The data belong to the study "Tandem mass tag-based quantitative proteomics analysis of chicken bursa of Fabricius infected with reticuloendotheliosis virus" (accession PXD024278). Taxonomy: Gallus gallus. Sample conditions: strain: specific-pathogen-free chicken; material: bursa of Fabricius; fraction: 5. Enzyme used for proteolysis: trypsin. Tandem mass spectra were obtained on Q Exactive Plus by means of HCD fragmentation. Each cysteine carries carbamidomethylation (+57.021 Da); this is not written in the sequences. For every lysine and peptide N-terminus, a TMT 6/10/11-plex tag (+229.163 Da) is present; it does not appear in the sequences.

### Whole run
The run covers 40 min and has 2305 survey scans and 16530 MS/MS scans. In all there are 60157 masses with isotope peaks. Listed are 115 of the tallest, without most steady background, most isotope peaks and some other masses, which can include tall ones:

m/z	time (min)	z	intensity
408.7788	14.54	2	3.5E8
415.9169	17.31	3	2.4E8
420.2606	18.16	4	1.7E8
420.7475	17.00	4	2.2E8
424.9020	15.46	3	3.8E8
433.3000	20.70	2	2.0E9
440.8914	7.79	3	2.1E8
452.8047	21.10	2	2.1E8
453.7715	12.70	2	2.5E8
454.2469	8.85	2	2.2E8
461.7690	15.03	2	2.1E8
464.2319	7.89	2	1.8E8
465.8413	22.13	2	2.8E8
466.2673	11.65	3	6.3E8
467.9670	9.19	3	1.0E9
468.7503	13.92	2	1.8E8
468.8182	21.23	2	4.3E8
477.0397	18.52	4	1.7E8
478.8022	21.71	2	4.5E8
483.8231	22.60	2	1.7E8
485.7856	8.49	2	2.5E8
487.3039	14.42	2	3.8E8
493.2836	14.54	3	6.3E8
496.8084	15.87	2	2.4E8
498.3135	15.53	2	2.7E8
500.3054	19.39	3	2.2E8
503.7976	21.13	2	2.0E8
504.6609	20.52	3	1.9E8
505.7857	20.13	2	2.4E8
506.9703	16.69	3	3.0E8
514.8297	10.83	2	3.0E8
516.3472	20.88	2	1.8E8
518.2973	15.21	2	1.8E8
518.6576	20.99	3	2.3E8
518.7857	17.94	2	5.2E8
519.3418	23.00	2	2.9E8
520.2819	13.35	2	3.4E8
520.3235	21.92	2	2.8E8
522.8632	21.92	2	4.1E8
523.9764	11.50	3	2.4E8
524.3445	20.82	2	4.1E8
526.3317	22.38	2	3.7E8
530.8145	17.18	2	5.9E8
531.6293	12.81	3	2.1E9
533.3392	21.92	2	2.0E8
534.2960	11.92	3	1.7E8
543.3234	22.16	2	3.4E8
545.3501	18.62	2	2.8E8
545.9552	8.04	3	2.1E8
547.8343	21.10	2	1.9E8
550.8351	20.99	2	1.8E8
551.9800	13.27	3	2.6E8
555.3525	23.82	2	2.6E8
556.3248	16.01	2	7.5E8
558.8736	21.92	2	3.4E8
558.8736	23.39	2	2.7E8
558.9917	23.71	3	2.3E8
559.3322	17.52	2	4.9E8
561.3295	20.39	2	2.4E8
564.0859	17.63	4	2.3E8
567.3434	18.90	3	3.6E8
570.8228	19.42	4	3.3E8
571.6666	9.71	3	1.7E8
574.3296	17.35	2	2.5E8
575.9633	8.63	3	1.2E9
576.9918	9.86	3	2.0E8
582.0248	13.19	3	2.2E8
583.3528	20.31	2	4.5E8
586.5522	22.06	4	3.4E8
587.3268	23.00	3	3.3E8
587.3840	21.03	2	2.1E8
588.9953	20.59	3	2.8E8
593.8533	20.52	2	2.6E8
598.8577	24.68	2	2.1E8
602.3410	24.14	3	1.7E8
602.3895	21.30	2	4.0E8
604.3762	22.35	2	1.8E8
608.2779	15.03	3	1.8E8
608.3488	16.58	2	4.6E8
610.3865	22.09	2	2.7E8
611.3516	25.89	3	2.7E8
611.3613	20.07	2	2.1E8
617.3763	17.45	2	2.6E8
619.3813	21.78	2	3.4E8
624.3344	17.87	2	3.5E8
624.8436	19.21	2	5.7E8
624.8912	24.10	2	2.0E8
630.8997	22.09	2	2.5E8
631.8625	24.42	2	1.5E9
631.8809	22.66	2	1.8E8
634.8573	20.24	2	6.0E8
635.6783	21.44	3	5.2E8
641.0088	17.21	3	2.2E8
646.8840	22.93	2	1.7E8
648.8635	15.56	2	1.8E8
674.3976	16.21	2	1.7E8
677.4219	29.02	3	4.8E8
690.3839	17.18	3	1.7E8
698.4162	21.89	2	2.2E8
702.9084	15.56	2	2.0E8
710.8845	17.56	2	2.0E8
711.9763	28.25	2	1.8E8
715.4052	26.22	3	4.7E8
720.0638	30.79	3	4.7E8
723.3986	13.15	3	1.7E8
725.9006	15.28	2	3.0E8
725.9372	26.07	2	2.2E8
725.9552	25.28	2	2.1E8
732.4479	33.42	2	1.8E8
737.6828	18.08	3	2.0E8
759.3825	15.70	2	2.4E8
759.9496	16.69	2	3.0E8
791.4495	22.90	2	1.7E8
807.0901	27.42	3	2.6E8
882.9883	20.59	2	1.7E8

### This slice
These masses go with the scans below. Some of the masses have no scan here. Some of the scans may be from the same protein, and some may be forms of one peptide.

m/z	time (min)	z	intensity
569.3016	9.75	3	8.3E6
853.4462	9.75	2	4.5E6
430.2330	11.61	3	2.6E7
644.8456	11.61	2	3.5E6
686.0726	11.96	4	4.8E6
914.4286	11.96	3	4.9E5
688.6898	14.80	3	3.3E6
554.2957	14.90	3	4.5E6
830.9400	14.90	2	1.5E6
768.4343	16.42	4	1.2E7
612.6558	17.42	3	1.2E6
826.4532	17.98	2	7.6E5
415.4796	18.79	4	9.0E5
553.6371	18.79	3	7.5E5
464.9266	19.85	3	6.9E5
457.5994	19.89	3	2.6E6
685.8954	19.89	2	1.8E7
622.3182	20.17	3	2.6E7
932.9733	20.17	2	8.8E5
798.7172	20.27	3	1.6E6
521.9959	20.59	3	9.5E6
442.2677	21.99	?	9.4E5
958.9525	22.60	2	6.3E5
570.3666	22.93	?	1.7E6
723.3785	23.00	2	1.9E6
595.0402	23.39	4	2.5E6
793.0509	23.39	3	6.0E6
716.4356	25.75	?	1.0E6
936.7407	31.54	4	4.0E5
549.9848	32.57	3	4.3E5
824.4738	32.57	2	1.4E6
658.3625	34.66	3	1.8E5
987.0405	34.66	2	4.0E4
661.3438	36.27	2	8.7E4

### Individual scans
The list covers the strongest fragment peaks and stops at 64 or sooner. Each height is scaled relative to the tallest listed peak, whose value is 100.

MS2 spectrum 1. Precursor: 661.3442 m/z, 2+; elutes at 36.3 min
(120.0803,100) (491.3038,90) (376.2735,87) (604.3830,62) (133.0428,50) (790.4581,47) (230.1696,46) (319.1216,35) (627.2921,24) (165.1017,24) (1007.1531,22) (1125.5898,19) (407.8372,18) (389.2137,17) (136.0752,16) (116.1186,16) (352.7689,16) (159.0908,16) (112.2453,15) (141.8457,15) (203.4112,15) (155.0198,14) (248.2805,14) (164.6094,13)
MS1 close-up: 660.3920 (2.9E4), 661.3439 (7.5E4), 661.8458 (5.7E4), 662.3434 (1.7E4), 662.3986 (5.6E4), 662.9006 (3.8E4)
Potential peptides: none found

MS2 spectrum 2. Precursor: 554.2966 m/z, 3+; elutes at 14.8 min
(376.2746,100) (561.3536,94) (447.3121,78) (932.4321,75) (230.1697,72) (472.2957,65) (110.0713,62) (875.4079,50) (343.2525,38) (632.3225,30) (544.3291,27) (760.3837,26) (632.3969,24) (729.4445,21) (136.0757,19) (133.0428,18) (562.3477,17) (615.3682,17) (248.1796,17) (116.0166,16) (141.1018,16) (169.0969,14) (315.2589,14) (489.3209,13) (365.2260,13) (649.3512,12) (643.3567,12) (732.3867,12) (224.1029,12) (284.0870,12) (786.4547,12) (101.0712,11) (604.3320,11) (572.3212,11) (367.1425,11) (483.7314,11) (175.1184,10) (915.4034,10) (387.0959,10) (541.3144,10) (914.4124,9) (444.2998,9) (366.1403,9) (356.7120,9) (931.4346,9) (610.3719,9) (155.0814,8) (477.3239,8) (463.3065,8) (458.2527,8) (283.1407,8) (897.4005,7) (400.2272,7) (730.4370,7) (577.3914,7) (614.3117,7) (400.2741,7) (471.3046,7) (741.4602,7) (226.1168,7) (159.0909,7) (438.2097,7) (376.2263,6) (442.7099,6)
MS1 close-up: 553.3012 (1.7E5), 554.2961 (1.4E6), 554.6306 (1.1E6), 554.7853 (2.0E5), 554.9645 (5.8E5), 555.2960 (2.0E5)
Potential peptides:
#1 LECQN(deam)GPANAK, 90%
Peak labels: {"y_1": 376.27, "y_2": 447.31, "y_3": 561.35, "y_4": 632.40, "y_5": 729.44, "y_5^2+": 365.23, "b_1": 343.25, "b_2": 472.30, "b_3": 632.32, "b_4": 760.38, "b_5": 875.41, "b_6": 932.43, "y_3-NH3": 544.33, "y_4-NH3": 615.37, "y_5-NH3^2+": 356.71, "b_3-H2O": 614.31, "b_6-H2O": 914.41, "b_6-NH3": 915.40, "a_1": 315.26, "a_2": 444.30, "a_3": 604.33, "a_4": 732.39, "PA-CO internal": 141.10, "GP internal": 155.08, "PA internal": 169.10, "GPA internal": 226.12, "PAN internal": 283.14, "imm(Q)": 101.07, "imm(C(cam))": 133.04, "cleaved tag": 230.17}

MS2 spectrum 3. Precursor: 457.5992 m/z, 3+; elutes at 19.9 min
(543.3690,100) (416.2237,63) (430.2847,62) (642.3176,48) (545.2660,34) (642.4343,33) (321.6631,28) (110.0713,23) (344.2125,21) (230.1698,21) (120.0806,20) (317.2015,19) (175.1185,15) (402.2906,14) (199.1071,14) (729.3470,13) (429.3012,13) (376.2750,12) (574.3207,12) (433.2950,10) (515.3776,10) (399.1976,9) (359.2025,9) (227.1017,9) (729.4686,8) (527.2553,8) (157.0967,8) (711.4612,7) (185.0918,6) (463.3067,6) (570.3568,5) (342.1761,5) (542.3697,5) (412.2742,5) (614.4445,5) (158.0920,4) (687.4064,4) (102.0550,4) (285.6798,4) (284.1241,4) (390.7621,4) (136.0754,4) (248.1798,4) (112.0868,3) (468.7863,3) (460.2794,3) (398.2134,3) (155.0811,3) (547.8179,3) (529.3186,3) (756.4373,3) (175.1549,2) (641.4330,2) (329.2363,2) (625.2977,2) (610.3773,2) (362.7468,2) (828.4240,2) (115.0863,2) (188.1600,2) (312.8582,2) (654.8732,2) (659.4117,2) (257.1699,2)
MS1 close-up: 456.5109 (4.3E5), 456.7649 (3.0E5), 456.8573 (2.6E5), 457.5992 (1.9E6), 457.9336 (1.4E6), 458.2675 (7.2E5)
Potential peptides:
#1 SILVSPEGPSR, 99%
Peak labels: {"y_1": 175.12, "y_3": 359.20, "y_4": 416.22, "y_5": 545.27, "y_6": 642.32, "y_6^2+": 321.66, "y_7": 729.35, "y_8": 828.42, "b_1": 317.20, "b_2": 430.28, "b_3": 543.37, "b_4": 642.43, "b_5": 729.47, "y_1-NH3": 158.09, "y_3-NH3": 342.18, "y_4-H2O": 398.21, "y_4-NH3": 399.20, "y_5-H2O": 527.26, "y_6-NH3": 625.30, "b_2-H2O": 412.27, "b_5-H2O": 711.46, "a_2": 402.29, "a_3": 515.38, "a_4": 614.44, "GP internal": 155.08, "SP-CO internal": 157.10, "SP internal": 185.09, "PE-CO internal": 199.11, "PE internal": 227.10, "PEG internal": 284.12, "imm(E)": 102.06, "imm(R-NH3)": 112.09, "cleaved tag": 230.17}

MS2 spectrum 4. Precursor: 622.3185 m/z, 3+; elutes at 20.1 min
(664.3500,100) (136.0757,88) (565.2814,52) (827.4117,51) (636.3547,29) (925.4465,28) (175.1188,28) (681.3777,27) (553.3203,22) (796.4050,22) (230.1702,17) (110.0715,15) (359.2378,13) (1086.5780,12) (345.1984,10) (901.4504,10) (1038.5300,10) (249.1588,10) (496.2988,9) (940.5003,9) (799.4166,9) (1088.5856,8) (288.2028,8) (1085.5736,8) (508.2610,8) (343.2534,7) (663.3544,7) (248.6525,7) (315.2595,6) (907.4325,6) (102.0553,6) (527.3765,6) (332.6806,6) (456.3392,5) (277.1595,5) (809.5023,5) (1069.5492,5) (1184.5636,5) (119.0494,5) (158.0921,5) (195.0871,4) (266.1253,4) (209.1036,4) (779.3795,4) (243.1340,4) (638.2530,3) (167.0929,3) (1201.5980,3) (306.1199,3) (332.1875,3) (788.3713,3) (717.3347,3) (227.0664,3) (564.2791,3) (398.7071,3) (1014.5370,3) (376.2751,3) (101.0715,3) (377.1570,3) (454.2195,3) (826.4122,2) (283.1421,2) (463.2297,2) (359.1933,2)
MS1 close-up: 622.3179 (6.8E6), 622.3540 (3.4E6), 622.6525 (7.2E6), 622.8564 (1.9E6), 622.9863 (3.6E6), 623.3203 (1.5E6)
Potential peptides:
#1 DYGVYLEDQGHALR, 99%
Peak labels: {"y_1": 175.12, "y_2": 288.20, "y_3": 359.24, "y_4": 496.30, "y_4^2+": 248.65, "y_5": 553.32, "y_5^2+": 277.16, "y_6": 681.38, "y_7": 796.41, "y_7^2+": 398.71, "y_8": 925.45, "y_8^2+": 463.23, "y_9": 1038.53, "y_10": 1201.60, "b_1": 345.20, "b_2": 508.26, "b_3": 565.28, "b_4": 664.35, "b_5": 827.41, "b_6": 940.50, "b_7": 1069.55, "b_8": 1184.56, "y_1-NH3": 158.09, "y_6-NH3^2+": 332.68, "y_7-NH3": 779.38, "y_8-H2O": 907.43, "y_8-H2O^2+": 454.22, "a_4": 636.35, "a_5": 799.42, "GH-CO internal": 167.09, "GH internal": 195.09, "HA internal": 209.10, "LE internal": 243.13, "GHA internal": 266.13, "imm(Q)": 101.07, "imm(E)": 102.06, "imm(H)": 110.07, "imm(Y)": 136.08, "cleaved tag": 230.17}

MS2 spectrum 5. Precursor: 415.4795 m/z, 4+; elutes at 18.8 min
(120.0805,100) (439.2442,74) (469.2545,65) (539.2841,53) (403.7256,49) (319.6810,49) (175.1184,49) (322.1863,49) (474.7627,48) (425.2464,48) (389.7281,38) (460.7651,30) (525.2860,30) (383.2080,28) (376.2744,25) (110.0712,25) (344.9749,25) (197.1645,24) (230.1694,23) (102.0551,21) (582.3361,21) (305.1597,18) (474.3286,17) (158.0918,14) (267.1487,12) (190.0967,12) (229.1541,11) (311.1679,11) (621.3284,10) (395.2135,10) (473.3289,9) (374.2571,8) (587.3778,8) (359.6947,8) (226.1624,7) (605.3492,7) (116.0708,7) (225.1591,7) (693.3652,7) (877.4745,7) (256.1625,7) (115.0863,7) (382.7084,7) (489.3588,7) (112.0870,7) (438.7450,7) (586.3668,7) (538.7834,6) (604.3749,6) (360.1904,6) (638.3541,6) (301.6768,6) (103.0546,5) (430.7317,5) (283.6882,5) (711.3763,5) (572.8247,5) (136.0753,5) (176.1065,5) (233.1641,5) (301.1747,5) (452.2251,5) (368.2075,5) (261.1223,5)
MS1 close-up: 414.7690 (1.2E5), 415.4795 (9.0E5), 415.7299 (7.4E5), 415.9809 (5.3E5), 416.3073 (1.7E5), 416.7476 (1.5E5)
Potential peptides:
#1 HRDPAAAELFFR, 99%
Peak labels: {"y_1": 175.12, "y_2": 322.19, "y_3": 469.25, "y_4": 582.34, "y_5": 711.38, "b_3": 638.35, "b_3^2+": 319.68, "b_4^2+": 368.21, "b_5^2+": 403.73, "b_6": 877.47, "b_6^2+": 439.24, "b_7^2+": 474.76, "b_8^2+": 539.28, "y_1-NH3": 158.09, "y_2-NH3": 305.16, "y_3-NH3": 452.23, "y_5-H2O": 693.37, "y_6-H2O^2+": 382.71, "b_3-NH3": 621.33, "b_3-NH3^2+": 311.17, "b_4-NH3^2+": 359.69, "b_5-NH3^2+": 395.21, "b_6-NH3^2+": 430.73, "imm(E)": 102.06, "imm(H)": 110.07, "imm(R-NH3)": 112.09, "imm(F)": 120.08, "cleaved tag": 230.17}

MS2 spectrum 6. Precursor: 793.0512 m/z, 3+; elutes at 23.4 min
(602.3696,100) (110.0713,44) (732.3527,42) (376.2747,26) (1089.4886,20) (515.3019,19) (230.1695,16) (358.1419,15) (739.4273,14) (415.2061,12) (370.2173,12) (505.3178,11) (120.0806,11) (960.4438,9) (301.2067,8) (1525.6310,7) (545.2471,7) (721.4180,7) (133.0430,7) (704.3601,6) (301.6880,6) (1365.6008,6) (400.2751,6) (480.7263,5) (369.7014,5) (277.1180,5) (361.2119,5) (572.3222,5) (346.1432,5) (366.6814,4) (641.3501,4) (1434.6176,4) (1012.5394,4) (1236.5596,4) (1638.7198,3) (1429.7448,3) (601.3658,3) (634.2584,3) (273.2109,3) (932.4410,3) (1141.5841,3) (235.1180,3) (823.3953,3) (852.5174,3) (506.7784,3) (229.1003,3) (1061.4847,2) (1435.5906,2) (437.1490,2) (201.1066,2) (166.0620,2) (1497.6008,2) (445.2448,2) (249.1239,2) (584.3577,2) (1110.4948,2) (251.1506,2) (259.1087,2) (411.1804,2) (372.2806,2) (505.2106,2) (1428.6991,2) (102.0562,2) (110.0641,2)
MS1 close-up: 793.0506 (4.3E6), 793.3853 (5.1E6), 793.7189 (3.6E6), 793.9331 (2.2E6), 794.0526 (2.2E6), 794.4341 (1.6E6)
Potential peptides:
#1 AVDGCPMEFECIHPEK, 99%
Peak labels: {"y_1": 376.27, "y_2": 505.32, "y_3": 602.37, "y_3^2+": 301.69, "y_4": 739.43, "y_4^2+": 370.22, "y_5": 852.52, "y_6": 1012.54, "y_6^2+": 506.78, "y_7": 1141.58, "y_11^2+": 823.40, "b_1": 301.21, "b_2": 400.28, "b_3": 515.30, "b_4": 572.32, "b_5": 732.35, "b_7": 960.44, "b_8": 1089.49, "b_9": 1236.56, "b_10": 1365.60, "b_11": 1525.63, "b_12": 1638.72, "y_3-H2O": 584.36, "y_4-H2O": 721.42, "y_4-H2O^2+": 361.21, "a_1": 273.21, "a_2": 372.28, "a_5": 704.36, "PM-CO internal": 201.11, "PM internal": 229.10, "HP internal": 235.12, "EF-CO internal": 249.12, "IH internal": 251.15, "EF-H2O internal": 259.11, "EF internal": 277.12, "PME internal": 358.14, "CIH internal": 411.18, "FEC internal": 437.15, "PMEF internal": 505.21, "imm(E)": 102.06, "imm(H)": 110.07, "imm(F)": 120.08, "imm(C(cam))": 133.04, "cleaved tag": 230.17}

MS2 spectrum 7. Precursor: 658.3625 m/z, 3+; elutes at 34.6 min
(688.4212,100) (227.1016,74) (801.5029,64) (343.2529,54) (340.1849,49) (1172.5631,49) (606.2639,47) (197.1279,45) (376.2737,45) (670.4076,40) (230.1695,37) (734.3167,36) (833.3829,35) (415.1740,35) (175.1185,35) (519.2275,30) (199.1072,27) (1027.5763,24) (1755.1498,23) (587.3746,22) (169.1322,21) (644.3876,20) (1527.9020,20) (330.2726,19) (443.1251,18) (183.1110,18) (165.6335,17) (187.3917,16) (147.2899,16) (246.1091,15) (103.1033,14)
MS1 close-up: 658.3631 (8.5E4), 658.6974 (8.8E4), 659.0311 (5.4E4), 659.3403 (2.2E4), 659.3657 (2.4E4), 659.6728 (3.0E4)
Potential peptides:
#1 LPFTIPELVQSSPCR, 99%
Peak labels: {"y_1": 175.12, "y_4": 519.23, "y_5": 606.26, "y_6": 734.32, "y_7": 833.38, "y_10": 1172.56, "b_1": 343.25, "b_3": 587.37, "b_4": 688.42, "b_5": 801.50, "y_3-NH3": 415.17, "b_4-H2O": 670.41, "PE-CO internal": 199.11, "PE internal": 227.10, "IPE internal": 340.18, "cleaved tag": 230.17}

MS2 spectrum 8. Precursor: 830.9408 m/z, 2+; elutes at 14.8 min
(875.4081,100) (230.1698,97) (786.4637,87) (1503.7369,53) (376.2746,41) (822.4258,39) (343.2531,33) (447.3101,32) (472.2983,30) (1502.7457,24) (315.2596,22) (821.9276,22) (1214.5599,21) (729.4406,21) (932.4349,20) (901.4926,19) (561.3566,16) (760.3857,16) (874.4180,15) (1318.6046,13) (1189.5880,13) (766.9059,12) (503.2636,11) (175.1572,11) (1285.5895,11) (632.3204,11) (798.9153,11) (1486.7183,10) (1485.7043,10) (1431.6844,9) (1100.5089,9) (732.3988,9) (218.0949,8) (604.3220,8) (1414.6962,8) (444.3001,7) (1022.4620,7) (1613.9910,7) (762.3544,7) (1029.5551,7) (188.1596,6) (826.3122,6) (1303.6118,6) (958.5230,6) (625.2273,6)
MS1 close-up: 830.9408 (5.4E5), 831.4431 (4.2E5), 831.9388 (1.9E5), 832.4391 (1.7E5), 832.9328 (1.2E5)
Same neutral mass as scan 2, at another charge and at about the same time. Recurring here: that scan's b_3, b_4, b_5, b_6, y_1, y_2, y_3 and y_5.
Potential peptides:
#1 LECQN(deam)GPANAK, 99%
Peak labels: {"y_1": 376.27, "y_2": 447.31, "y_3": 561.36, "y_5": 729.44, "y_6": 786.46, "y_7": 901.49, "y_8": 1029.56, "y_9": 1189.59, "y_10": 1318.60, "b_1": 343.25, "b_2": 472.30, "b_3": 632.32, "b_4": 760.39, "b_5": 875.41, "b_6": 932.43, "b_8": 1100.51, "b_9": 1214.56, "b_10": 1285.59, "a_1": 315.26, "a_2": 444.30, "a_3": 604.32, "parent-H2O^2+": 821.93, "parent-NH3^2+": 822.43, "cleaved tag": 230.17}

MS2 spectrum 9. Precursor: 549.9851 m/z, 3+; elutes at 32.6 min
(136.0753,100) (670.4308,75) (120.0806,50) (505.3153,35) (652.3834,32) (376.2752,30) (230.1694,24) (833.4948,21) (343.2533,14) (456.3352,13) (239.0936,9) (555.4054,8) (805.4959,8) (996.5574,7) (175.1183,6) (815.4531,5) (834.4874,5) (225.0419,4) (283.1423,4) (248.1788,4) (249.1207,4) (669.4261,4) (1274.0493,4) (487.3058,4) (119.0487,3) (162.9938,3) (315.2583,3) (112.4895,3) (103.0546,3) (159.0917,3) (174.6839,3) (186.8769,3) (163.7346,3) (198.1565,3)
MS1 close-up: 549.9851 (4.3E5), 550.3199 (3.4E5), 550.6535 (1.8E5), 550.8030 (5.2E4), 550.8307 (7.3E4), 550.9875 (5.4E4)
Potential peptides:
#1 LLVDYYFEK, 99%
Peak labels: {"y_1": 376.28, "y_2": 505.32, "y_3": 652.38, "y_4": 815.45, "b_1": 343.25, "b_2": 456.34, "b_3": 555.41, "b_4": 670.43, "b_5": 833.49, "b_6": 996.56, "y_2-H2O": 487.31, "a_1": 315.26, "a_5": 805.50, "imm(F)": 120.08, "imm(Y)": 136.08, "cleaved tag": 230.17}

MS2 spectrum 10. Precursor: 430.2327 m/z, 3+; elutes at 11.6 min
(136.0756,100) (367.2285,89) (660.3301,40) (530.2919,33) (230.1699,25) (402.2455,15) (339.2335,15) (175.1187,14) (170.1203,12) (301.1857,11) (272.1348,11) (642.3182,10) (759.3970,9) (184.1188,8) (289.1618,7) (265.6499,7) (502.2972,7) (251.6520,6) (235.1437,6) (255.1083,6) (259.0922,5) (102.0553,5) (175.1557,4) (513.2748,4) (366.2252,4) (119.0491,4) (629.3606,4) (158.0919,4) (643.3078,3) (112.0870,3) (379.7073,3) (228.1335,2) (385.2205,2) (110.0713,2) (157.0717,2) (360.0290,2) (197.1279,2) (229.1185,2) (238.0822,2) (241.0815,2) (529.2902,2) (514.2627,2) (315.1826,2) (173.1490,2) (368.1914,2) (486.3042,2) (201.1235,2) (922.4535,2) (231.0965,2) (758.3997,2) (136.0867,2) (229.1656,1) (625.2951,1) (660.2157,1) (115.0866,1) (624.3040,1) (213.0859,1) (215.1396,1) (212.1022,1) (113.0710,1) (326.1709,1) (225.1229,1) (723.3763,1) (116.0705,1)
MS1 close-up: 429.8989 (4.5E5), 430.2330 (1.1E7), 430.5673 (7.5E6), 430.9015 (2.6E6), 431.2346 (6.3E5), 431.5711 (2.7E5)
Potential peptides:
#1 HYVEELNR, 99%
Peak labels: {"y_1": 175.12, "y_2": 289.16, "y_3": 402.25, "y_5": 660.33, "y_6": 759.40, "y_7": 922.45, "b_1": 367.23, "b_1^2+": 184.12, "b_2": 530.29, "b_2^2+": 265.65, "b_3": 629.36, "b_3^2+": 315.18, "b_4": 758.40, "b_4^2+": 379.71, "y_1-NH3": 158.09, "y_2-NH3": 272.13, "y_3-NH3": 385.22, "y_4-H2O": 513.27, "y_4-NH3": 514.26, "y_5-H2O": 642.32, "y_5-NH3": 643.31, "a_1": 339.23, "a_2": 502.30, "VE-CO internal": 201.12, "LN internal": 228.13, "VE internal": 229.12, "EE-CO internal": 231.10, "EE-H2O internal": 241.08, "EE internal": 259.09, "imm(E)": 102.06, "imm(H)": 110.07, "imm(R-NH3)": 112.09, "imm(Y)": 136.08, "cleaved tag": 230.17}

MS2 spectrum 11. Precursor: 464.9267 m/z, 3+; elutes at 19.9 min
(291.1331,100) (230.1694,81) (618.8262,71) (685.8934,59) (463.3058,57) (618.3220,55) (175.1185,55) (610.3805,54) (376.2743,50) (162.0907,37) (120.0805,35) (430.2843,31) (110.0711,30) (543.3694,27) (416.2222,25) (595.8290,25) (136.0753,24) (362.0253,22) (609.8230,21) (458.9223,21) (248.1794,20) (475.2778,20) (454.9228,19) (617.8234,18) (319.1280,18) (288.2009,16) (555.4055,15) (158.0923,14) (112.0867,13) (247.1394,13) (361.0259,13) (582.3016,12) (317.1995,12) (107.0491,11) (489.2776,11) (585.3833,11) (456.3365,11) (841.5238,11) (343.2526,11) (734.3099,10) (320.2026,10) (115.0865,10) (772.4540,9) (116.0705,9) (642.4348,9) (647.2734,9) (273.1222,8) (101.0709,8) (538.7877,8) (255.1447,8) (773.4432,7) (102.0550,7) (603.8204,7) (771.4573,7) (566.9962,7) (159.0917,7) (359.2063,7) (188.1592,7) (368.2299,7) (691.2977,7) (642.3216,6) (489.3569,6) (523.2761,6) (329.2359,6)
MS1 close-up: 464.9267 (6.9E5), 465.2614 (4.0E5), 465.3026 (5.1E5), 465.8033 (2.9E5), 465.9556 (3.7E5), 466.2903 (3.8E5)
Relative to scan 3, the neutral mass is about 21.98 Da heavier. Shared peaks include that scan's b_1, b_2, b_3, b_4, y_1, y_3 and y_4.
Potential peptides:
#1 SILVSPEGPSR with a sodium ion in place of a proton (+21.982 Da) (unlocalised), 90%
Peak labels: {"y_1": 175.12, "y_3": 359.21, "y_4": 416.22, "y_10^2+": 538.79, "b_1": 317.20, "b_2": 430.28, "b_3": 543.37, "b_4": 642.43, "y_1-NH3": 158.09, "y_6-NH3": 647.27, "y_7-NH3": 734.31, "parent-H2O^3+": 458.92, "imm(R-NH3)": 112.09, "cleaved tag": 230.17}

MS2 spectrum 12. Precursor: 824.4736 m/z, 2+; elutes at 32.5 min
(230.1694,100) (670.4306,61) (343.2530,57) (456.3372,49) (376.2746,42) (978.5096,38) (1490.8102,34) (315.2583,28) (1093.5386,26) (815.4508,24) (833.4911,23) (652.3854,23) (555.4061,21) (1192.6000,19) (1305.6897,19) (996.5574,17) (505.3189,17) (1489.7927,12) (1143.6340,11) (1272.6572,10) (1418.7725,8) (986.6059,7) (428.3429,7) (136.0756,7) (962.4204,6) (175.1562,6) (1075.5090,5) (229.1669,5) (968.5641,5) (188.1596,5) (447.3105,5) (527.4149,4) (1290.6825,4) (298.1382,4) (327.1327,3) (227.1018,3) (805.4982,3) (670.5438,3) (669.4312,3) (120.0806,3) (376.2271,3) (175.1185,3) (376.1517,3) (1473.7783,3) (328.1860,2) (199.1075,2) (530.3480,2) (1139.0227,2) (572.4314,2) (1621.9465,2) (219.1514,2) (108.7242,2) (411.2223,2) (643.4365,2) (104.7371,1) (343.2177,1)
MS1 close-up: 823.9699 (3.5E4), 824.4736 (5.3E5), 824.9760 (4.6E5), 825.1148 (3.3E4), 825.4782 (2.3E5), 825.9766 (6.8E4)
Same neutral mass as scan 9, at another charge and at about the same time. The peaks in common include scan 9's b_3, b_4, b_5, b_6, y_1, y_2, y_3 and y_4.
Potential peptides:
#1 LLVDYYFEK, 99%
Peak labels: {"y_1": 376.27, "y_2": 505.32, "y_3": 652.39, "y_4": 815.45, "y_5": 978.51, "y_6": 1093.54, "y_7": 1192.60, "y_8": 1305.69, "b_1": 343.25, "b_2": 456.34, "b_3": 555.41, "b_4": 670.43, "b_5": 833.49, "b_6": 996.56, "b_7": 1143.63, "b_8": 1272.66, "a_1": 315.26, "a_2": 428.34, "a_3": 527.41, "a_5": 805.50, "a_6": 968.56, "YY internal": 327.13, "LVD internal": 328.19, "imm(F)": 120.08, "imm(Y)": 136.08, "cleaved tag": 230.17}

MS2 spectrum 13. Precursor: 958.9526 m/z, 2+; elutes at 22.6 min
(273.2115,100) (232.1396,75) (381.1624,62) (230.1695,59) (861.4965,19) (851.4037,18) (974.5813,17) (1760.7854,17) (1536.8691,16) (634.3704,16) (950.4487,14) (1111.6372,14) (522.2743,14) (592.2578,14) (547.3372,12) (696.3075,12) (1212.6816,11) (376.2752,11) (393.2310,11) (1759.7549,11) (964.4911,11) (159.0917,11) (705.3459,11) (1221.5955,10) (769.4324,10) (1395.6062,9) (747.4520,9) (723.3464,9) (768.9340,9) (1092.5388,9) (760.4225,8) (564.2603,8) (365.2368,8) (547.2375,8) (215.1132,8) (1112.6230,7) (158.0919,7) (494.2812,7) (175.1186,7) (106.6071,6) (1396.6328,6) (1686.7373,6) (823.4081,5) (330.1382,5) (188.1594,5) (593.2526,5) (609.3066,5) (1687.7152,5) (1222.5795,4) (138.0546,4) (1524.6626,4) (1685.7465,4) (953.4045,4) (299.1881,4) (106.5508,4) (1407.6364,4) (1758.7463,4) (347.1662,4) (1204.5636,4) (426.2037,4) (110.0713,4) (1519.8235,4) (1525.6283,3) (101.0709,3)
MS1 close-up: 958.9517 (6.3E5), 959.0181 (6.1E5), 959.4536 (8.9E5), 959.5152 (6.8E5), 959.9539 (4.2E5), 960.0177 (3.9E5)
Potential peptides:
#1 YESNQLQEWYDGR, 99%
Peak labels: {"y_1": 175.12, "y_2": 232.14, "y_3": 347.17, "y_5": 696.31, "y_7": 953.40, "y_11": 1395.61, "y_12": 1524.66, "b_1": 393.23, "b_2": 522.27, "b_3": 609.31, "b_4": 723.35, "b_5": 851.40, "b_6": 964.49, "b_7": 1092.54, "b_8": 1221.60, "b_11": 1685.75, "y_1-NH3": 158.09, "y_2-NH3": 215.11, "y_3-NH3": 330.14, "b_4-H2O": 705.35, "b_8-NH3": 1204.56, "a_1": 365.24, "a_2": 494.28, "a_5": 823.41, "imm(Q)": 101.07, "imm(W)": 159.09, "cleaved tag": 230.17, "b_11 13C": 1686.74}

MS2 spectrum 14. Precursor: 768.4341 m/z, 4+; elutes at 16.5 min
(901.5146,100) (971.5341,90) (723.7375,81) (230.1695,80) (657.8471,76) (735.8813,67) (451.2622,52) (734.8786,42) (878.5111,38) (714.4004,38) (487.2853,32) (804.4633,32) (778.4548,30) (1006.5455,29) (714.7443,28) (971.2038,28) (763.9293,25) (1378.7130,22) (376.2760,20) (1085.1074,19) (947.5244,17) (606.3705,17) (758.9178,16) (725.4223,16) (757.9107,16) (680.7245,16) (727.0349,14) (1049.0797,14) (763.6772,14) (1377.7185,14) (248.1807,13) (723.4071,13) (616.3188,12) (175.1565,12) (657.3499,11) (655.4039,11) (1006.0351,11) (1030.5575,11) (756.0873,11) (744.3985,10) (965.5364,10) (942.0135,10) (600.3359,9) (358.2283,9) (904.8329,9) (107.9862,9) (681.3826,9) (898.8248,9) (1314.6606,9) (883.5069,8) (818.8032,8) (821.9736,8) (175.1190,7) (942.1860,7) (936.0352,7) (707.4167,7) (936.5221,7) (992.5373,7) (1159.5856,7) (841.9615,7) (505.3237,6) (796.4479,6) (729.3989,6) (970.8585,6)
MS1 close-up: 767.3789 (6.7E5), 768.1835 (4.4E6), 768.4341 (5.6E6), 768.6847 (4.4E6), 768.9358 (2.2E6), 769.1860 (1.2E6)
Potential peptides:
#1 QEEKPEDISPAKEPPTTEK selected as M+1, 99%
Peak labels: {"y_1": 376.28, "y_2": 505.32, "y_3": 606.37, "y_4": 707.42, "y_5": 804.46, "y_6": 901.51, "y_6^2+": 451.26, "y_7": 1030.56, "y_10^2+": 778.45, "y_11^2+": 821.97, "y_12^2+": 878.51, "y_13^2+": 936.04, "y_15^2+": 1049.08, "y_16^3+": 818.80, "y_18^3+": 904.83, "b_1": 358.23, "b_3": 616.32, "b_4^2+": 487.29, "b_6^2+": 600.34, "b_7^2+": 657.85, "b_8^2+": 714.40, "b_9^2+": 757.91, "b_11^2+": 841.96, "b_12^3+": 680.72, "b_13^2+": 1085.11, "b_13^3+": 723.74, "b_14^3+": 756.09, "b_18^3+": 898.82, "y_6-H2O": 883.51, "parent-H2O^4+": 763.68, "parent-NH3^4+": 763.93, "cleaved tag": 230.17}

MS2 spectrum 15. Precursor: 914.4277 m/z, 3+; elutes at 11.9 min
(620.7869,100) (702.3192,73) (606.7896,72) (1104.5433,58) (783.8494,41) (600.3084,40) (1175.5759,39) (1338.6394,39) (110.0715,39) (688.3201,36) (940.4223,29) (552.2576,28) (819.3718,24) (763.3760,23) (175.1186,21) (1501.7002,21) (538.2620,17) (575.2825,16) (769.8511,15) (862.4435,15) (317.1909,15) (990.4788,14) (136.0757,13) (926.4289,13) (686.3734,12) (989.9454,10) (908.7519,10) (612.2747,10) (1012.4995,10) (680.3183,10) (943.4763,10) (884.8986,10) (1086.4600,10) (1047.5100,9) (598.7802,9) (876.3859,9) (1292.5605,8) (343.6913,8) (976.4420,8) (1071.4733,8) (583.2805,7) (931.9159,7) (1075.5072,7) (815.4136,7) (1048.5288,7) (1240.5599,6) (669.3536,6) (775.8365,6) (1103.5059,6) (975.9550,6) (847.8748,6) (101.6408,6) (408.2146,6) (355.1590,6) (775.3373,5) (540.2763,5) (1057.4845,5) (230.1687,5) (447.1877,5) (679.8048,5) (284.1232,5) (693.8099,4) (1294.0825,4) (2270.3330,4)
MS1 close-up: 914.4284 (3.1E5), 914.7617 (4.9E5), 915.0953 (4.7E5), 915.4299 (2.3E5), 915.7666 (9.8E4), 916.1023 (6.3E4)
Potential peptides:
#1 QRGDEQCHYYAGGQVYPGEAAR, 98%
Peak labels: {"y_1": 175.12, "y_3": 317.19, "y_6": 600.31, "y_7": 763.38, "y_8": 862.44, "y_10": 1047.51, "y_11": 1104.54, "y_12": 1175.58, "y_13": 1338.64, "y_14": 1501.70, "b_4": 686.37, "b_4^2+": 343.69, "b_5": 815.41, "b_5^2+": 408.21, "b_6": 943.48, "b_7": 1103.51, "b_7^2+": 552.26, "b_8": 1240.56, "b_8^2+": 620.79, "b_9^2+": 702.32, "b_10^2+": 783.85, "b_11^2+": 819.37, "b_12^2+": 847.87, "b_13^2+": 876.39, "b_14^2+": 940.42, "b_15^2+": 989.95, "b_16^2+": 1071.47, "y_6-NH3": 583.28, "b_4-NH3": 669.35, "b_8-NH3^2+": 612.27, "b_9-NH3^2+": 693.81, "b_10-NH3^2+": 775.34, "b_14-NH3^2+": 931.92, "a_7": 1075.51, "parent-NH3^3+": 908.75, "PGE internal": 284.12, "PGEA internal": 355.16, "YPGE internal": 447.19, "imm(H)": 110.07, "imm(Y)": 136.08, "cleaved tag": 230.17, "b_10-NH3^2+ 13C": 775.84}

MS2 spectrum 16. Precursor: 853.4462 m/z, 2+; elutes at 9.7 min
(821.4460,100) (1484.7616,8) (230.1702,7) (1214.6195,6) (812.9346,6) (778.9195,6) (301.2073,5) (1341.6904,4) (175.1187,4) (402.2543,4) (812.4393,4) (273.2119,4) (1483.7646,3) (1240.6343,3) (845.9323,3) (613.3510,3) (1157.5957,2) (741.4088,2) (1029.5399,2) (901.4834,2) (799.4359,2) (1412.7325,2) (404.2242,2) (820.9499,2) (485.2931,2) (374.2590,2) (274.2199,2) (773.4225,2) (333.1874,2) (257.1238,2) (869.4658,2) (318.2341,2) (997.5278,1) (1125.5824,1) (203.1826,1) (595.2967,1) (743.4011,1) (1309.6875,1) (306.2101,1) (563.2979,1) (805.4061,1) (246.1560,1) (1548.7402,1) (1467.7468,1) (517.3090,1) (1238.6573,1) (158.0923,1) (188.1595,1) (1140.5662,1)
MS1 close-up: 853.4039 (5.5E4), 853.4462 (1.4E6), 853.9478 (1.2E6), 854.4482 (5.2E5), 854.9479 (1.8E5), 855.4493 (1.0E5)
Potential peptides:
#1 ATM(ox)QQQQQLASAR, 99%
Peak labels: {"y_1": 175.12, "y_2": 246.16, "y_3": 333.19, "y_4": 404.22, "y_5": 517.31, "y_7": 773.42, "y_8": 901.48, "y_9": 1029.54, "y_10": 1157.60, "b_1": 301.21, "b_2": 402.25, "b_5": 805.41, "y_1-NH3": 158.09, "y_10-NH3": 1140.57, "y_11-CH4SO": 1240.63, "y_12-CH4SO": 1341.69, "b_3-CH4SO": 485.29, "b_4-CH4SO": 613.35, "b_5-CH4SO": 741.41, "b_6-CH4SO": 869.47, "b_7-CH4SO": 997.53, "b_8-CH4SO": 1125.58, "a_1": 273.21, "a_2": 374.26, "parent-CH4SO^2+": 821.45, "cleaved tag": 230.17}

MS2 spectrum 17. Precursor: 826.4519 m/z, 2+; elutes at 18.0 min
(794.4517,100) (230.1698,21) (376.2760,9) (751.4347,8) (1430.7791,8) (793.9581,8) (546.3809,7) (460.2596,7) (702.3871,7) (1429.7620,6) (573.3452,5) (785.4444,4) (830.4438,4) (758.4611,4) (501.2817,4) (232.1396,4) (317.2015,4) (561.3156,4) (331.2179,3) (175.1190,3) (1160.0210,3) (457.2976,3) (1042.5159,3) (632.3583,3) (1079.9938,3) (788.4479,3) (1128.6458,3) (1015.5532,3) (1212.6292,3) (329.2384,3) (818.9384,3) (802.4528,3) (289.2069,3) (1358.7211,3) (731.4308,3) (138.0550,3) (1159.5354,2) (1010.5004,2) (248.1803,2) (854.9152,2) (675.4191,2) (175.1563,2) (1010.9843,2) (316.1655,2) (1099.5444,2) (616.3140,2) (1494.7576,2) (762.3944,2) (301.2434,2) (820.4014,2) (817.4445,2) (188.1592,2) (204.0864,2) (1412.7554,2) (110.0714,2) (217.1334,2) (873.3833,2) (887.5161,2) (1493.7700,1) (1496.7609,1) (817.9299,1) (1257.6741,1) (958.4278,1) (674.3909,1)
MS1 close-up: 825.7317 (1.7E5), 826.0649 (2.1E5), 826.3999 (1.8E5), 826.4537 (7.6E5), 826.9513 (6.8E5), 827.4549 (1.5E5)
Potential peptides:
#1 TELEQM(ox)EGLK, 99%
Peak labels: {"y_1": 376.28, "y_3": 546.38, "y_4": 675.42, "b_1": 331.22, "b_2": 460.26, "b_3": 573.35, "b_4": 702.39, "b_5": 830.44, "y_5-CH4SO": 758.46, "y_8-CH4SO": 1128.65, "b_8-CH4SO": 1099.54, "b_9-CH4SO": 1212.63, "a_4": 674.39, "a_5": 802.45, "parent-CH4SO^2+": 794.45, "parent-H2O^2+": 817.44, "cleaved tag": 230.17}

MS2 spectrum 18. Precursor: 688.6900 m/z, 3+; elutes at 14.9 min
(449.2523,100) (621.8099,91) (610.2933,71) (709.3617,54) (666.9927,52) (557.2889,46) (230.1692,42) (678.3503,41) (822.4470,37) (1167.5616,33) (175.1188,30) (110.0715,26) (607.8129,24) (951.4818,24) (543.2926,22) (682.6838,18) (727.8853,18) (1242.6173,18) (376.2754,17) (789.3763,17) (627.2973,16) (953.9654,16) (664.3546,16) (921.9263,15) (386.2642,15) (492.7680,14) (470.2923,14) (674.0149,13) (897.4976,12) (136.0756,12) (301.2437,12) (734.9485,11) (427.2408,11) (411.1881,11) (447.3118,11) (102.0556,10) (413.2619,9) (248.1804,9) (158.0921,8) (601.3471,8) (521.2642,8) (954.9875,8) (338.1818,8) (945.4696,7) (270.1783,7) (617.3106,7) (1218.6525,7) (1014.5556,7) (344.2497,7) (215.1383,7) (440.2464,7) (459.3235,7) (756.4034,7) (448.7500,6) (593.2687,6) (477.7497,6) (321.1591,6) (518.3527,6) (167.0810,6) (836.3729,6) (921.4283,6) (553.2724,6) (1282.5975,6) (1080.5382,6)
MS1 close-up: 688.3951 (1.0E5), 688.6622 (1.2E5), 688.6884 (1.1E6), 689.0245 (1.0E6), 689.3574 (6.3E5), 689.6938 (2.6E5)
Potential peptides:
#1 RTPPTDSEELVGTNYR, 99%
Peak labels: {"y_1": 175.12, "y_2": 338.18, "y_4": 553.27, "y_5": 610.29, "y_6": 709.36, "y_7": 822.45, "y_8": 951.48, "y_9": 1080.54, "y_10": 1167.56, "y_11": 1282.60, "y_14^2+": 789.38, "b_6": 897.50, "b_6^2+": 449.25, "b_7^2+": 492.77, "b_8^2+": 557.29, "b_9": 1242.62, "b_9^2+": 621.81, "b_10^2+": 678.35, "b_11^2+": 727.89, "b_12^2+": 756.40, "b_15^2+": 945.47, "y_1-NH3": 158.09, "y_2-NH3": 321.16, "y_5-NH3": 593.27, "b_2-NH3": 470.29, "b_6-H2O^2+": 440.25, "a_2": 459.32, "parent-H2O^3+": 682.68, "LVG internal": 270.18, "PPTD internal": 411.19, "imm(E)": 102.06, "imm(Y)": 136.08, "cleaved tag": 230.17}

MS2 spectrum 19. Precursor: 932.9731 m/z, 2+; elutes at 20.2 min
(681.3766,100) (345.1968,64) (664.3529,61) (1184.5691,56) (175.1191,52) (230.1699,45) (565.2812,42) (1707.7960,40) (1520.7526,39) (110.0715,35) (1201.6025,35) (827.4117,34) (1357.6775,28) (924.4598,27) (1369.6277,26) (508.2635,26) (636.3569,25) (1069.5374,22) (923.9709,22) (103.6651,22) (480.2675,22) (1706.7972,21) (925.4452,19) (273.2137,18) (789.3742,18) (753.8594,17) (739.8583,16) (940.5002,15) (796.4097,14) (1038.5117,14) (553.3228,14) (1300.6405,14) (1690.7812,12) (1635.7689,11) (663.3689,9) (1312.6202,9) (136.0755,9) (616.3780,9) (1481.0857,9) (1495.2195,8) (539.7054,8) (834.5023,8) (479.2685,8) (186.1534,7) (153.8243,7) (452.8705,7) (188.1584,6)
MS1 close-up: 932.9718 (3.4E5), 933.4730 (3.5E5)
The same neutral mass as scan 4, at another charge and at about the same time. Shared peaks include scan 4's b_7, b_8, y_1, y_5, y_6, y_7, y_8 and y_10.
Potential peptides:
#1 DYGVYLEDQGHALR, 99%
Peak labels: {"y_1": 175.12, "y_5": 553.32, "y_6": 681.38, "y_7": 796.41, "y_8": 925.45, "y_10": 1201.60, "y_11": 1300.64, "y_12": 1357.68, "y_13": 1520.75, "b_1": 345.20, "b_2": 508.26, "b_3": 565.28, "b_4": 664.35, "b_5": 827.41, "b_6": 940.50, "b_7": 1069.54, "b_8": 1184.57, "b_9": 1312.62, "b_10": 1369.63, "b_11^2+": 753.86, "b_12^2+": 789.37, "y_4-NH3": 479.27, "a_2": 480.27, "a_4": 636.36, "parent-H2O^2+": 923.97, "parent-NH3^2+": 924.46, "imm(H)": 110.07, "imm(Y)": 136.08, "cleaved tag": 230.17}

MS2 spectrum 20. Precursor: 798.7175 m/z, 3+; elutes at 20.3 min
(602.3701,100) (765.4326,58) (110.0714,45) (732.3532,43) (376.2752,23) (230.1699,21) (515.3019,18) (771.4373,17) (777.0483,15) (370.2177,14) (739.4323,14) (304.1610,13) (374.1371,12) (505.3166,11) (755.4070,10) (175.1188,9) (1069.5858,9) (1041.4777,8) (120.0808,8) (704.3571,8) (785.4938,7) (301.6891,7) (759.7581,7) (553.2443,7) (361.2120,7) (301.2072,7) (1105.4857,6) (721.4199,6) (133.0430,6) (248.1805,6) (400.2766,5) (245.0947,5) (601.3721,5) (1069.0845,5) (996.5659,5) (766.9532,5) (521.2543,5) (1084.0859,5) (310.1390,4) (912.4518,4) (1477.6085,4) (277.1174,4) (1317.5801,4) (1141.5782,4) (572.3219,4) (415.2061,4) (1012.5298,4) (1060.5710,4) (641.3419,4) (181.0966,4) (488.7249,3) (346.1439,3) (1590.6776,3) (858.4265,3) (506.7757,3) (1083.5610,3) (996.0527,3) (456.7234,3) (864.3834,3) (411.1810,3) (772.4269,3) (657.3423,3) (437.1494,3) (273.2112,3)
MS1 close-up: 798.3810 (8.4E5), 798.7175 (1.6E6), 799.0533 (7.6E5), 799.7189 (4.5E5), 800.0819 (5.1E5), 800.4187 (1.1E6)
Potential peptides:
#1 AVDGCPM(ox)EFECIHPEK selected as M+1, 98%
Peak labels: {"y_1": 376.28, "y_2": 505.32, "y_3": 602.37, "y_3^2+": 301.69, "y_4": 739.43, "y_4^2+": 370.22, "y_6^2+": 506.78, "y_7": 1141.58, "b_1": 301.21, "b_2": 400.28, "b_3": 515.30, "b_4": 572.32, "b_5": 732.35, "b_8": 1105.49, "y_4-H2O": 721.42, "y_4-H2O^2+": 361.21, "a_1": 273.21, "a_5": 704.36, "parent-CH4SO^3+": 777.05, "PM(ox) internal": 245.09, "EF internal": 277.12, "PM(ox)E internal": 374.14, "CIH internal": 411.18, "FEC internal": 437.15, "imm(H)": 110.07, "imm(F)": 120.08, "imm(C(cam))": 133.04, "cleaved tag": 230.17}

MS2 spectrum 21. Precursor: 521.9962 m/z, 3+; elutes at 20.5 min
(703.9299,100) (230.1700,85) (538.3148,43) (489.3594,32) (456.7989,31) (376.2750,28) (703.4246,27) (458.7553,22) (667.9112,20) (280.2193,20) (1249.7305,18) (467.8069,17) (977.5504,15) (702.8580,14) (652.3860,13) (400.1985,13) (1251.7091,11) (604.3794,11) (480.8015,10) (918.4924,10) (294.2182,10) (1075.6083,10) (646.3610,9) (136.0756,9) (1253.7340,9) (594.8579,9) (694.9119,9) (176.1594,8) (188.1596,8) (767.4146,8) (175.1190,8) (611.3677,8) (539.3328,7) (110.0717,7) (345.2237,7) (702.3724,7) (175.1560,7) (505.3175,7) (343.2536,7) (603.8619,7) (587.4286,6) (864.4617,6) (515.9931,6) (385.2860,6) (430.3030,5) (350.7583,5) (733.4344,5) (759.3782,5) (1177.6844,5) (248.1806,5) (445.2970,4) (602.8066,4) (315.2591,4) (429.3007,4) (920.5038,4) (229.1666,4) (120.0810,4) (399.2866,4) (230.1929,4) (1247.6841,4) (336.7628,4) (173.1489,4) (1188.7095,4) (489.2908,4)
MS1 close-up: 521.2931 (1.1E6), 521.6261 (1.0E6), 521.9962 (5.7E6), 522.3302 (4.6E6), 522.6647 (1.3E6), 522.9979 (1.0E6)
Potential peptides:
#1 LKMEDIK, 99%
Peak labels: {"y_1": 376.28, "y_2": 489.36, "y_3": 604.38, "y_4": 733.43, "y_5": 864.46, "y_6^2+": 611.37, "b_1": 343.25, "b_2^2+": 350.76, "b_4^2+": 480.80, "b_5": 1075.61, "b_5^2+": 538.31, "b_6": 1188.71, "b_6^2+": 594.86, "a_1": 315.26, "parent-H2O^3+": 515.99, "cleaved tag": 230.17}

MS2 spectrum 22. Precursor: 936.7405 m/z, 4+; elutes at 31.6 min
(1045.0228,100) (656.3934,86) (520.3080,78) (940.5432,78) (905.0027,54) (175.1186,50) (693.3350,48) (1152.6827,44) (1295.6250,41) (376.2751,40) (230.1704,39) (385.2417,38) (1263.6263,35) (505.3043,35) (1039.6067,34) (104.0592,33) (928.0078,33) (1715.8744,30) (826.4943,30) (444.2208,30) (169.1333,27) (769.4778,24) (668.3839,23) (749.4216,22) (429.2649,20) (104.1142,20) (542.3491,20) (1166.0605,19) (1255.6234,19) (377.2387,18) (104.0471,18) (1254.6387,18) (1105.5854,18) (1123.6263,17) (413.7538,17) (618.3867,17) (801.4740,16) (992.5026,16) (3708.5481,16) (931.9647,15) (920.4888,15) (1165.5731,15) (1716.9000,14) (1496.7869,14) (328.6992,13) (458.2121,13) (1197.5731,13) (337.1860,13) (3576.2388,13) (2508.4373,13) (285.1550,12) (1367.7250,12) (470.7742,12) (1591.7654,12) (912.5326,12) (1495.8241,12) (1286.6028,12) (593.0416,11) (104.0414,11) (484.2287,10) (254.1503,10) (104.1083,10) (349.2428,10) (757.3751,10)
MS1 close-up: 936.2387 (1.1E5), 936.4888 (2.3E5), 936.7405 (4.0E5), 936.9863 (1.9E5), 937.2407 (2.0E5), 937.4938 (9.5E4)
Potential peptides: not identified

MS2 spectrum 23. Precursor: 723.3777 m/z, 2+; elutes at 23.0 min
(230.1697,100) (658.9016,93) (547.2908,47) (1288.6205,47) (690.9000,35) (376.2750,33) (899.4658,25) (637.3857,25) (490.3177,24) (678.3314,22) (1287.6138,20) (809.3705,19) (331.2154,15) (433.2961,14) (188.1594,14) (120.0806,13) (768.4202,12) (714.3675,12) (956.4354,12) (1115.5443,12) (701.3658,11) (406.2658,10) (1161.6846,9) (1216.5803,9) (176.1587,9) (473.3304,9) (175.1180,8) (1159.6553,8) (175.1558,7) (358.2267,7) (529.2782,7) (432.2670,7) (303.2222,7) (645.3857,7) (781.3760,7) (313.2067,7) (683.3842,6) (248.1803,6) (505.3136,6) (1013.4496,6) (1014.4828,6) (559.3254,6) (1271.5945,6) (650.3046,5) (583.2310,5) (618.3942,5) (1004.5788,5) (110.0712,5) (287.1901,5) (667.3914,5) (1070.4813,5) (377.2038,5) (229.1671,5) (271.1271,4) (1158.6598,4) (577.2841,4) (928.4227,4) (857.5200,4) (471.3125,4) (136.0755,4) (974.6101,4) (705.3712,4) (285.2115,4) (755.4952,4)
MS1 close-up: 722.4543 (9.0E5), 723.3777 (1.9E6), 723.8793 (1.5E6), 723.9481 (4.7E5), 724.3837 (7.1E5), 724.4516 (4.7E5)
Potential peptides:
#1 TTDMMFGGK, 99%
Peak labels: {"y_1": 376.28, "y_2": 433.30, "y_3": 490.32, "y_4": 637.39, "y_5": 768.42, "y_6": 899.47, "y_7": 1014.48, "y_8": 1115.54, "b_1": 331.22, "b_2": 432.27, "b_3": 547.29, "b_4": 678.33, "b_5": 809.37, "b_6": 956.44, "b_8": 1070.48, "b_3-H2O": 529.28, "a_1": 303.22, "a_5": 781.38, "parent-H2O^2+": 714.37, "imm(F)": 120.08, "cleaved tag": 230.17}

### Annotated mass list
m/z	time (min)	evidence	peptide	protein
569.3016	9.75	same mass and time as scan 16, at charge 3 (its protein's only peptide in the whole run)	ATM(ox)QQQQQLASAR	CHTOP (rests on one peptide)
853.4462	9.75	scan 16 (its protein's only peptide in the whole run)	ATM(ox)QQQQQLASAR	CHTOP (rests on one peptide)
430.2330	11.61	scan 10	HYVEELNR	RUFY1
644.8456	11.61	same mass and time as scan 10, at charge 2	HYVEELNR	RUFY1
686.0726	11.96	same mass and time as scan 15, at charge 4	QRGDEQCHYYAGGQVYPGEAAR	PRDX4
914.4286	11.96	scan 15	QRGDEQCHYYAGGQVYPGEAAR	PRDX4
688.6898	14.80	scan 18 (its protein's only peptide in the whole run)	RTPPTDSEELVGTNYR	ADF-H domain-containing protein (A0A8V0XU93) (rests on one peptide)
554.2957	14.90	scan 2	LECQN(deam)GPANAK	RRP1B protein (Q5F481)
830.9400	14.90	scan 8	LECQN(deam)GPANAK	RRP1B protein (Q5F481)
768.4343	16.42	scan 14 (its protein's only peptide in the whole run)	QEEKPEDISPAKEPPTTEK selected as M+1	HYOU1 (rests on one peptide)
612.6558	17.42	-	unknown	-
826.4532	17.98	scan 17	TELEQM(ox)EGLK	RUFY1
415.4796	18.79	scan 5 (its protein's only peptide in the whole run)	HRDPAAAELFFR	NAPRT (rests on one peptide)
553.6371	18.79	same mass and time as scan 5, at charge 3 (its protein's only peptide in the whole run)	HRDPAAAELFFR	NAPRT (rests on one peptide)
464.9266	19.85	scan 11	SILVSPEGPSR + a sodium ion in place of a proton (+21.982 Da) (site open)	RRP1B protein (Q5F481)
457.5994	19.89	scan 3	SILVSPEGPSR	RRP1B protein (Q5F481)
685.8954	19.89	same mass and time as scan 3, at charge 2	SILVSPEGPSR	RRP1B protein (Q5F481)
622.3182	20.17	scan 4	DYGVYLEDQGHALR	PRDX4
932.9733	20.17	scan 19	DYGVYLEDQGHALR	PRDX4
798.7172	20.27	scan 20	AVDGCPM(ox)EFECIHPEK selected as M+1	CPNE1
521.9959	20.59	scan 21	LKMEDIK	RUFY1
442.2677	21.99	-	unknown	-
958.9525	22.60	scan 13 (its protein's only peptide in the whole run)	YESNQLQEWYDGR	C3orf38 (rests on one peptide)
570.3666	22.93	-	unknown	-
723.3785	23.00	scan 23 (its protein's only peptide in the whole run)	TTDMMFGGK	AHCYL2 (rests on one peptide)
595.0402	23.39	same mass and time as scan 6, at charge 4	AVDGCPMEFECIHPEK	CPNE1
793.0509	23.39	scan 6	AVDGCPMEFECIHPEK	CPNE1
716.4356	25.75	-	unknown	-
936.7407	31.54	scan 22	unknown	-
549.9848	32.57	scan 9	LLVDYYFEK	CPNE1
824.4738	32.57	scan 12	LLVDYYFEK	CPNE1
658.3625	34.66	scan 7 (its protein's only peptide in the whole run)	LPFTIPELVQSSPCR	ERN2 (rests on one peptide)
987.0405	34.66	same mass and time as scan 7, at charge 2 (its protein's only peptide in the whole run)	LPFTIPELVQSSPCR	ERN2 (rests on one peptide)
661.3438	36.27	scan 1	unknown	-

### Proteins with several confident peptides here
- Scans 2, 3, 8 and 11: 2 peptides of RRP1B protein (RCJMB04_2g2, Q5F481). These scans cover residues 497-507 and 700-710 of its 755 residues.
- Scans 4, 15 and 19: 2 peptides of thioredoxin-dependent peroxiredoxin (PRDX4, A0A1D5PLH7). These scans cover residues 39-60 and 181-194 of its 265 residues.
- Scans 6, 9, 12 and 20: 2 peptides of Copine-3 (CPNE1, A0A8V0ZZN9). These scans cover residues 61-69 and 237-252 of its 521 residues.
- Scans 10, 17 and 21: 3 peptides of RUN and FYVE domain-containing protein 1 (RUFY1, A0A8V0YJI6). These scans cover residues 307-314, 575-584 and 620-626 of its 706 residues.